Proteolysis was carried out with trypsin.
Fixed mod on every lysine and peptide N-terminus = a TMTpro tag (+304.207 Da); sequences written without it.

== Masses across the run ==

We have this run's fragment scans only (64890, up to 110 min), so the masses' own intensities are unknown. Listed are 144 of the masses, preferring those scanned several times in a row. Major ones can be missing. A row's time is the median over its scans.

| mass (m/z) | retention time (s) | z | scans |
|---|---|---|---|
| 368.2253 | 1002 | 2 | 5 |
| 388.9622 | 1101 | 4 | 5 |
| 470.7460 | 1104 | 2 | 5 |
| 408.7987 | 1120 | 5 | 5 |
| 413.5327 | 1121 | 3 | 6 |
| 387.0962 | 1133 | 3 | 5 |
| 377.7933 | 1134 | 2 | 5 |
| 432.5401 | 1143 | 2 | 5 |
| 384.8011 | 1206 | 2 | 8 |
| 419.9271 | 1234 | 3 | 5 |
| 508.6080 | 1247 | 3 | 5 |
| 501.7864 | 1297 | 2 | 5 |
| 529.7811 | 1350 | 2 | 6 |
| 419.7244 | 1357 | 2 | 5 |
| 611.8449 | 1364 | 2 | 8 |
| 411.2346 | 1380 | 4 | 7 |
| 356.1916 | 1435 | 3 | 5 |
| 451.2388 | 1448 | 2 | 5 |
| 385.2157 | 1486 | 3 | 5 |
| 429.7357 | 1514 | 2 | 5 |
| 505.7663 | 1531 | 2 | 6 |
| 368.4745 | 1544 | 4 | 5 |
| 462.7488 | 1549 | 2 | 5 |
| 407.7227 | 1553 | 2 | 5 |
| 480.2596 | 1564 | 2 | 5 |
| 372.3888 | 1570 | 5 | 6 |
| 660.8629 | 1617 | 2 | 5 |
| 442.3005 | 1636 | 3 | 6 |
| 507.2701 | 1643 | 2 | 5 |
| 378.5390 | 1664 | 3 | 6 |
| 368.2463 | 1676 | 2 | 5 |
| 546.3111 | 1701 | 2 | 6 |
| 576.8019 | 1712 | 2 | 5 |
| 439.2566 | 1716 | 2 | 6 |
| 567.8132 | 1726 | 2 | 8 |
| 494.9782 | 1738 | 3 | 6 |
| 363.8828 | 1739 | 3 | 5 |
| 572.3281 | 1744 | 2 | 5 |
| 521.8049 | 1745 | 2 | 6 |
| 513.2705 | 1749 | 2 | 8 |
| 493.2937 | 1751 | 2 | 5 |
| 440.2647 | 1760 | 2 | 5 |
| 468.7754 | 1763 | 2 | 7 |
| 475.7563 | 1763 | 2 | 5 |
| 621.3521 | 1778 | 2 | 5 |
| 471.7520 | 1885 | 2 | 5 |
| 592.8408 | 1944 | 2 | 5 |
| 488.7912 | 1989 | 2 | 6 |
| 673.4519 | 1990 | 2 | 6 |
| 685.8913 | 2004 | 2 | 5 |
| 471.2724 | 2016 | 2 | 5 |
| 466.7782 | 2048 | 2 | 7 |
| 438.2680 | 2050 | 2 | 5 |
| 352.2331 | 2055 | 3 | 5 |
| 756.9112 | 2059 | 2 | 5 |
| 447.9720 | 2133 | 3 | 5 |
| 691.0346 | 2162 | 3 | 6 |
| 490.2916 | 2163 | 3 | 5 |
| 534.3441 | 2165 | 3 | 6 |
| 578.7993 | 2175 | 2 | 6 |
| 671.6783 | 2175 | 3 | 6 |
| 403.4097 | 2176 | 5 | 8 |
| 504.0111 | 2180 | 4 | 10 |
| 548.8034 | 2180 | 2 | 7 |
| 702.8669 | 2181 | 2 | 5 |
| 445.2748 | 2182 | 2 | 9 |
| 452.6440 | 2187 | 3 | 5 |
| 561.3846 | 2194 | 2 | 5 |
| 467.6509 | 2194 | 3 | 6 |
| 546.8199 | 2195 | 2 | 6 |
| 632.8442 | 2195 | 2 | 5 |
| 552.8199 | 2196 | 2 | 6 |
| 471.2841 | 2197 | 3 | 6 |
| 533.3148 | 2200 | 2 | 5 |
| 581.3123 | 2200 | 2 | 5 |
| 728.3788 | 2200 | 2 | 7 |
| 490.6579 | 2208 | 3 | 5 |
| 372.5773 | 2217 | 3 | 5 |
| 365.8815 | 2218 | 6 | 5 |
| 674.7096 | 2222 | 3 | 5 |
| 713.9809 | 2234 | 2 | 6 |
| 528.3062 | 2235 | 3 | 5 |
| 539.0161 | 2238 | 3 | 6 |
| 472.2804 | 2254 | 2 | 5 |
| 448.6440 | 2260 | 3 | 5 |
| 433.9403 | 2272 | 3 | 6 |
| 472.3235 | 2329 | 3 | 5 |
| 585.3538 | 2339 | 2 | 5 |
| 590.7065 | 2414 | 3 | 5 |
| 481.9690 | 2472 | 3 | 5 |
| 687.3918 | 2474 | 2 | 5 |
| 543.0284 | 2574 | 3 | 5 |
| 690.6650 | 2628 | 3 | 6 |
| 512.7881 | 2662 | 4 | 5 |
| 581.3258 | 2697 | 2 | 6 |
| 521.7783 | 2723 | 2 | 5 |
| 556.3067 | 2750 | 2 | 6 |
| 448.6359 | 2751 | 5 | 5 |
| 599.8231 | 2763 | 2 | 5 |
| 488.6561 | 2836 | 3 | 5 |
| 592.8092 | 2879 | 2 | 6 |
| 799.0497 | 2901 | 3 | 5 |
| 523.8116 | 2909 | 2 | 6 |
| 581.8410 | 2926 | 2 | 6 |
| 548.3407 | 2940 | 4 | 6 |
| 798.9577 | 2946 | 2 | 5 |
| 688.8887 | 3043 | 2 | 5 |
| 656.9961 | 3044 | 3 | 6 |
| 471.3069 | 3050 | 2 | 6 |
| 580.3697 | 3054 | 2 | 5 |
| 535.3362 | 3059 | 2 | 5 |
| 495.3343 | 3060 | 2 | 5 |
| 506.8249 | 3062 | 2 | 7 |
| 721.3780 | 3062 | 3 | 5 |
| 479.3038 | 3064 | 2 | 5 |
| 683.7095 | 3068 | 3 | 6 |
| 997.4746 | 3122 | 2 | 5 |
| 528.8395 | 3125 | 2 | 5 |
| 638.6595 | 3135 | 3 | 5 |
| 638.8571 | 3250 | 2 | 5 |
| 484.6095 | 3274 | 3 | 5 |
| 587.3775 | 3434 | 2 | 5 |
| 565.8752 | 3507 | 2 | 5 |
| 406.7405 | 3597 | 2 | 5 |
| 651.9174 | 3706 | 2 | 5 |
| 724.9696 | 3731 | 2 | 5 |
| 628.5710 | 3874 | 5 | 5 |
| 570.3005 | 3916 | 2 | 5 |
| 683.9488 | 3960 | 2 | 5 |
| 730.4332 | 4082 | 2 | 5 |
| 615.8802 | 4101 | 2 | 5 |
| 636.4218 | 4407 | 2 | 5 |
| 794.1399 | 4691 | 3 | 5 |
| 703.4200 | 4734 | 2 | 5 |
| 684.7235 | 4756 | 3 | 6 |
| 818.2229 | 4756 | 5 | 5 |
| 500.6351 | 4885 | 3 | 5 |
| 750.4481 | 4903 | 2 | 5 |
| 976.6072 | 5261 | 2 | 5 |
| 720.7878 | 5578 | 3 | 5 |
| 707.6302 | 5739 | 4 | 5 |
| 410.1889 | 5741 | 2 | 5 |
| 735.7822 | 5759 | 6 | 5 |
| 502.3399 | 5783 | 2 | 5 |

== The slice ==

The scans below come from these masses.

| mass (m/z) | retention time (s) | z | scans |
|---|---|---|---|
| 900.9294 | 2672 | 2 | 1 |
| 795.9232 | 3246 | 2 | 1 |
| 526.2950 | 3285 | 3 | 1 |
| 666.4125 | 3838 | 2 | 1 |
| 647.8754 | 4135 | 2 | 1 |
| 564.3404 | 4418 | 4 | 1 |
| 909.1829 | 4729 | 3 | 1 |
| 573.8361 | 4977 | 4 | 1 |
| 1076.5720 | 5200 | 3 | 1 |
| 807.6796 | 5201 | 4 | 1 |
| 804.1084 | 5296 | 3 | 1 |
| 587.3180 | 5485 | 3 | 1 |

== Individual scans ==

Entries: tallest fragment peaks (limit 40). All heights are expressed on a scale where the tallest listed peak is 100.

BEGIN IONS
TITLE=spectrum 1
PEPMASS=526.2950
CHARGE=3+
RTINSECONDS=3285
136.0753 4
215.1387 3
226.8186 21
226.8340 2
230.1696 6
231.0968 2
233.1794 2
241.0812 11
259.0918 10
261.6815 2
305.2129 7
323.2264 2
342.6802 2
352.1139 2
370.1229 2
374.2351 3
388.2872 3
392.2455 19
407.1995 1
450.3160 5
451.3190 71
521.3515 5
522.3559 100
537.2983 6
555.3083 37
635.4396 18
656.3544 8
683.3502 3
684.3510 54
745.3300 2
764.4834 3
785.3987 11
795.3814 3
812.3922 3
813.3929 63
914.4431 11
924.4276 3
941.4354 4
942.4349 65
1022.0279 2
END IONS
Marked peaks: immonium Y = 136.0753, int EE-CO = 231.0968, int EE-H2O = 241.0812, int EE = 259.0918, y2++ = 261.6815, tag ion = 305.2129, y4-NH3++ = 374.2351, b1+ = 392.2455, y1+ = 451.3190, y2+ = 522.3559, b2-H2O+ = 537.2983, b2+ = 555.3083, y3+ = 635.4396, a3+ = 656.3544, b3+ = 684.3510, y4+ = 764.4834, a4+ = 785.3987, b4-H2O+ = 795.3814, b4+ = 813.3929, a5+ = 914.4431, b5-H2O+ = 924.4276, b5+ = 942.4349
Putative peptide: SYEEELAK
P(correct): 99%

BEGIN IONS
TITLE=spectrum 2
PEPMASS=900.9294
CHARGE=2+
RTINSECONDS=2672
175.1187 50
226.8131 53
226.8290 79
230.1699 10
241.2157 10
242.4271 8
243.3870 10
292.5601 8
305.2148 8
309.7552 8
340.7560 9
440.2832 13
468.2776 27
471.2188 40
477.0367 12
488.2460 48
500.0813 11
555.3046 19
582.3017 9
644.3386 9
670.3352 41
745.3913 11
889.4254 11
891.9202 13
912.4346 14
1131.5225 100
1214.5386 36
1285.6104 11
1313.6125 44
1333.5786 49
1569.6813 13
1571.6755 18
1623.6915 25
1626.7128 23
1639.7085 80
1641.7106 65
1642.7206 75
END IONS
Marked peaks: y1+ = 175.1187, tag ion = 305.2148, a1+ = 440.2832, b1+ = 468.2776, y4-NH3+ = 471.2188, y4+ = 488.2460, b2+ = 555.3046, y6+ = 644.3386, b3+ = 670.3352, y8+ = 889.4254, parent-H2O++ = 891.9202, b5+ = 912.4346, y10+ = 1131.5225, b8+ = 1214.5386, a9+ = 1285.6104, b9+ = 1313.6125, y12+ = 1333.5786
Putative peptide: YSDNQNMGVPTDR
P(correct): 99%

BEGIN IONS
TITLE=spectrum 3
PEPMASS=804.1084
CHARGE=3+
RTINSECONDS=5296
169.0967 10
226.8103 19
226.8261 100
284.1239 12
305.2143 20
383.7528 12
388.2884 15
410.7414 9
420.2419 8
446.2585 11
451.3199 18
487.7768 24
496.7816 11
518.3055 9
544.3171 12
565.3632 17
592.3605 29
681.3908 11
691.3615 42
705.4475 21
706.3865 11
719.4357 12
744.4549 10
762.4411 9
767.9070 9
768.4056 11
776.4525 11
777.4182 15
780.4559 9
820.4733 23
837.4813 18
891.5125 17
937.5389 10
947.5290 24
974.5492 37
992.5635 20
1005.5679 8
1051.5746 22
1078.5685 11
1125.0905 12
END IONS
Marked peaks: tag ion = 305.2143, b4+ = 681.3908, y6+ = 706.3865, b5-H2O+ = 762.4411, y7+ = 777.4182, b5+ = 780.4559, b6+ = 837.4813, y9+ = 947.5290, b8+ = 1051.5746, y10+ = 1078.5685
Putative peptide: AFASVGVDPALMGIAPVYATR
P(correct): 90%

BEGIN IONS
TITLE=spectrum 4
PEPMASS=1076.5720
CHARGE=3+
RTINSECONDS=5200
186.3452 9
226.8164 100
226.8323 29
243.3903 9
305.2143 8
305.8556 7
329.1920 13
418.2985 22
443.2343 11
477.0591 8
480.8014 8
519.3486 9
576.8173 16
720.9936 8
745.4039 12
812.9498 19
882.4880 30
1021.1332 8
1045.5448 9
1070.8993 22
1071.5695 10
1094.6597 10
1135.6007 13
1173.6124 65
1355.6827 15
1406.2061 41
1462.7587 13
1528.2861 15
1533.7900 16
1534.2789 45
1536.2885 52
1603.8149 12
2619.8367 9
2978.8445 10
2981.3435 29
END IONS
Marked peaks: tag ion = 305.2143, y3+ = 329.1920, b1+ = 418.2985, y4+ = 443.2343, b2+ = 519.3486, b7++ = 576.8173, b11++ = 812.9498, b5+ = 882.4880, y10+ = 1045.5448, parent-NH3+++ = 1070.8993, b17++ = 1135.6007, y21++ = 1173.6124, y15+ = 1603.8149
Putative peptide: ITTFDNRPLYVPNSLFSSISVENPGR
P(correct): 90%

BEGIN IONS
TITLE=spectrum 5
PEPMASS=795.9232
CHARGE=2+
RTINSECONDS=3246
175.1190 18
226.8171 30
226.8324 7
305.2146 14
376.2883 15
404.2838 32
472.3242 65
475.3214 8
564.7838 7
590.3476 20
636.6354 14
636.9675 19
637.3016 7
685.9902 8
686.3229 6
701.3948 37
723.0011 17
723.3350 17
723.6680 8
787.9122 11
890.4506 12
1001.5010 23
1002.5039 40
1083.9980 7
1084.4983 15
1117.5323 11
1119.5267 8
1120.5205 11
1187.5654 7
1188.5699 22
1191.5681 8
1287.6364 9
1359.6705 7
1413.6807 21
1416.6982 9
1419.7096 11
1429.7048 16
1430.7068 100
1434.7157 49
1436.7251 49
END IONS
Marked peaks: y1+ = 175.1190, tag ion = 305.2146, a1+ = 376.2883, b1+ = 404.2838, y4+ = 472.3242, b2+ = 475.3214, b3+ = 590.3476, y6+ = 701.3948, b6+ = 890.4506, y9+ = 1001.5010, b8+ = 1119.5267, y11+ = 1187.5654
Putative peptide: VADNADNDALLR
P(correct): 99%

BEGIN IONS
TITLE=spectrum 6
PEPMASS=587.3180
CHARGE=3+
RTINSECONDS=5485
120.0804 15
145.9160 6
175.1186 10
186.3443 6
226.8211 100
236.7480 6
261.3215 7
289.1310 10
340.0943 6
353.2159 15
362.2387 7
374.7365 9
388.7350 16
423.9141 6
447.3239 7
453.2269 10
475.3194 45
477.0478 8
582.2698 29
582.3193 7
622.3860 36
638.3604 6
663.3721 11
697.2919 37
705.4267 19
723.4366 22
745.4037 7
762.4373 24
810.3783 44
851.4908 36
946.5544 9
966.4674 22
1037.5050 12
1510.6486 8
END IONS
Marked peaks: immonium F = 120.0804, y1+ = 175.1186, y2-NH3+ = 289.1310, b1+ = 362.2387, a2+ = 447.3239, y3+ = 453.2269, b2+ = 475.3194, y4+ = 582.2698, b3+ = 622.3860, y5+ = 697.2919, b4-H2O+ = 705.4267, b4+ = 723.4366, y6+ = 810.3783, b6+ = 851.4908, y8+ = 966.4674, y9+ = 1037.5050
Putative peptide: GIFTAGVLDEFMR
P(correct): 99%

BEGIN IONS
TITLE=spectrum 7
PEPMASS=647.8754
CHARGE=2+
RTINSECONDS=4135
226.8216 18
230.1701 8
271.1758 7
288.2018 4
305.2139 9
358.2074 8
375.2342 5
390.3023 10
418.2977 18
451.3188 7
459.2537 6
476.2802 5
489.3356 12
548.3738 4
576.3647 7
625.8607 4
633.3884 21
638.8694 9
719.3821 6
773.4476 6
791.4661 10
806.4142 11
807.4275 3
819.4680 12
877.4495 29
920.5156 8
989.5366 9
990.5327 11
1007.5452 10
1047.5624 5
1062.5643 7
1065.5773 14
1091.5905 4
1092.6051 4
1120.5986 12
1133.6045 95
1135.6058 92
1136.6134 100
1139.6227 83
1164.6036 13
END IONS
Marked peaks: y2-NH3+ = 271.1758, y2+ = 288.2018, tag ion = 305.2139, y3-NH3+ = 358.2074, y3+ = 375.2342, a1+ = 390.3023, b1+ = 418.2977, y4-NH3+ = 459.2537, y4+ = 476.2802, b2+ = 489.3356, a3+ = 548.3738, b3+ = 576.3647, b4+ = 633.3884, parent-H2O++ = 638.8694, y6+ = 719.3821, y7+ = 806.4142, b5+ = 819.4680, y8+ = 877.4495, b6+ = 920.5156, b7-H2O+ = 989.5366, b7+ = 1007.5452
Putative peptide: LASGWTSLR
P(correct): 99%

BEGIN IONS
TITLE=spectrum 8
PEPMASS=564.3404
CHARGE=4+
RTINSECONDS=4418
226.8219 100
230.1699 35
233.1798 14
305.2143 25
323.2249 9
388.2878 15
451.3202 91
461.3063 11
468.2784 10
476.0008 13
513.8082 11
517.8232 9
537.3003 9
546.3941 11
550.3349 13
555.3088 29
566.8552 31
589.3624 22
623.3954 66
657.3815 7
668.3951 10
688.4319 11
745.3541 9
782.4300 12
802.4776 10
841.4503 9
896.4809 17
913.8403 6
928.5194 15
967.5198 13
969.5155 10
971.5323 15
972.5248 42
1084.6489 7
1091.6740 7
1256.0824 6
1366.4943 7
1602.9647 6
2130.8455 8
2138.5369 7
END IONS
Marked peaks: tag ion = 305.2143, y1+ = 451.3202, b1+ = 468.2784, b2-H2O+ = 537.3003, y2-H2O+ = 546.3941, b2+ = 555.3088, y7++ = 566.8552, y8++ = 623.3954, b3+ = 668.3951, b4+ = 782.4300, b5+ = 896.4809
Putative peptide: YSINNIIVSRPEIK
P(correct): 99%

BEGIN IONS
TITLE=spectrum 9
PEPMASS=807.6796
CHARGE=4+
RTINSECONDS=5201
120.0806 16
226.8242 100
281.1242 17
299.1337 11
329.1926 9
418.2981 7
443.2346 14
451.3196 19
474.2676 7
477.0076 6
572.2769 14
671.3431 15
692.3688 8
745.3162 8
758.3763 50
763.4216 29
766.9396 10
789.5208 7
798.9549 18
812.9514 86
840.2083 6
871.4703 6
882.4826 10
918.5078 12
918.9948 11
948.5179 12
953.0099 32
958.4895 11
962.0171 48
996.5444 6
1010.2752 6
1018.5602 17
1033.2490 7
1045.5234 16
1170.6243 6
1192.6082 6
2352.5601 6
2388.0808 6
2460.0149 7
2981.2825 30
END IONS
The same neutral mass as scan 4, in a different charge state and at about the same time. Shared peaks include that scan's b1+, b5+, b11++, y3+, y4+ and y10+.
Marked peaks: immonium F = 120.0806, int PNS-H2O = 281.1242, int PNS = 299.1337, y3+ = 329.1926, b1+ = 418.2981, y4+ = 443.2346, y5+ = 572.2769, y6+ = 671.3431, y7+ = 758.3763, b10++ = 763.4216, b11++ = 812.9514, y8+ = 871.4703, b5+ = 882.4826, b13++ = 918.5078, b14-H2O++ = 953.0099, y9+ = 958.4895, b14++ = 962.0171, b6+ = 996.5444, b15++ = 1018.5602, y10+ = 1045.5234, b18-NH3++ = 1170.6243, y11+ = 1192.6082
Putative peptide: ITTFDNRPLYVPNSLFSSISVENPGR
P(correct): 99%

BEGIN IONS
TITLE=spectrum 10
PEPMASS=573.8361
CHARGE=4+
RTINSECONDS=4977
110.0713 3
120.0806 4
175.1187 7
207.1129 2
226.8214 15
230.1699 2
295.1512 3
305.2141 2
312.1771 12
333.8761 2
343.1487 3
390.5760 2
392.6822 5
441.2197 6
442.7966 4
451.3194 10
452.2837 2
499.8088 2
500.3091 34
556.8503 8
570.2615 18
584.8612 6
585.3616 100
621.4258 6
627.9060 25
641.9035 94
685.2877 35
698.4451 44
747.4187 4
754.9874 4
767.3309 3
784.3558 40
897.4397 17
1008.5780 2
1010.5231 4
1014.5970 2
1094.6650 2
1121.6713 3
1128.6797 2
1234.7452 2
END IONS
Marked peaks: immonium H = 110.0713, immonium F = 120.0806, y1+ = 175.1187, y2-NH3+ = 295.1512, tag ion = 305.2141, y2+ = 312.1771, y5++ = 343.1487, y6++ = 392.6822, y3+ = 441.2197, b2++ = 442.7966, b1+ = 452.2837, b3++ = 500.3091, b4++ = 556.8503, y4+ = 570.2615, b5++ = 585.3616, b6++ = 641.9035, y5+ = 685.2877, b7++ = 698.4451, b8++ = 754.9874, y6-NH3+ = 767.3309, y6+ = 784.3558, y7+ = 897.4397, y8+ = 1010.5231
Putative peptide: FKDLGLLIVDEEHR
P(correct): 99%

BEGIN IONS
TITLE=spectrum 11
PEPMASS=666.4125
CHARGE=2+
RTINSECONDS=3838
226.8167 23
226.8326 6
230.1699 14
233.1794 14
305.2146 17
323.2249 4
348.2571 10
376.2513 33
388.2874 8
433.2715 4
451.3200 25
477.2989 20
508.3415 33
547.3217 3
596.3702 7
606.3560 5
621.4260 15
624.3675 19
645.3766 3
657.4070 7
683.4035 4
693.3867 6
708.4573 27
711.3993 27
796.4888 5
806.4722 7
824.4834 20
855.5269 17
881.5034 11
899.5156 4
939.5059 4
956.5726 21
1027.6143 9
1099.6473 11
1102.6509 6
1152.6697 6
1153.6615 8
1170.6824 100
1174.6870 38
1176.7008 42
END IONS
Marked peaks: tag ion = 305.2146, a1+ = 348.2571, b1+ = 376.2513, y1+ = 451.3200, b2+ = 477.2989, y2+ = 508.3415, a3+ = 596.3702, b3-H2O+ = 606.3560, y3+ = 621.4260, b3+ = 624.3675, parent-H2O++ = 657.4070, a4+ = 683.4035, b4-H2O+ = 693.3867, y4+ = 708.4573, b4+ = 711.3993, a5+ = 796.4888, b5-H2O+ = 806.4722, b5+ = 824.4834, y5+ = 855.5269, b6+ = 881.5034, y6+ = 956.5726
Putative peptide: ATFSLGK
P(correct): 99%

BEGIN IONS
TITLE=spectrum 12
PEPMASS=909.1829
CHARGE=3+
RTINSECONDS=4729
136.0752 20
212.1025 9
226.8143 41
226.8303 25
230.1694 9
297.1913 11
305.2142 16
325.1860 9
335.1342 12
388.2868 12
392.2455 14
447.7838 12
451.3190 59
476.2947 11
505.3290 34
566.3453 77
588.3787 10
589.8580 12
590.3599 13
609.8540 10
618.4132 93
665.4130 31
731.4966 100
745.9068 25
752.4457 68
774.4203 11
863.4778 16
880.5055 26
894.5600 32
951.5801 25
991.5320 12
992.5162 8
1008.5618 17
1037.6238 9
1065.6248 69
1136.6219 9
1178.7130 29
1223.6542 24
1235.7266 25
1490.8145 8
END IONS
Marked peaks: immonium Y = 136.0752, int GPG = 212.1025, tag ion = 305.2142, int IGPG = 325.1860, int YGN = 335.1342, b1+ = 392.2455, y1+ = 451.3190, b2+ = 505.3290, y2+ = 566.3453, b3+ = 618.4132, y3+ = 665.4130, b4+ = 731.4966, y11++ = 745.9068, y4+ = 752.4457, y12++ = 774.4203, y5-NH3+ = 863.4778, y5+ = 880.5055, b5+ = 894.5600, b6+ = 951.5801, y6-NH3+ = 991.5320, y6+ = 1008.5618, a7+ = 1037.6238, b7+ = 1065.6248, y7+ = 1136.6219, b8+ = 1178.7130, y8+ = 1223.6542, b9+ = 1235.7266, y11+ = 1490.8145
Putative peptide: SIIIYGNIGPGLSQQQSVDK
P(correct): 99%

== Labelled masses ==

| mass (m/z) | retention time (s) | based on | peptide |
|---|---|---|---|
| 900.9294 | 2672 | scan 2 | YSDNQNMGVPTDR |
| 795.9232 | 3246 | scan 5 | VADNADNDALLR |
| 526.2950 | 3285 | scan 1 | SYEEELAK |
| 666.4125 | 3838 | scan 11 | ATFSLGK |
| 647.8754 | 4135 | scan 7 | LASGWTSLR |
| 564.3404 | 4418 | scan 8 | YSINNIIVSRPEIK |
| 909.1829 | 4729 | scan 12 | SIIIYGNIGPGLSQQQSVDK |
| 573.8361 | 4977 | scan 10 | FKDLGLLIVDEEHR |
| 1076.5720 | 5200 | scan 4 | ITTFDNRPLYVPNSLFSSISVENPGR |
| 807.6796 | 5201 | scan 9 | ITTFDNRPLYVPNSLFSSISVENPGR |
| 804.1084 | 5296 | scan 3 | AFASVGVDPALMGIAPVYATR |
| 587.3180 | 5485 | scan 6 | GIFTAGVLDEFMR |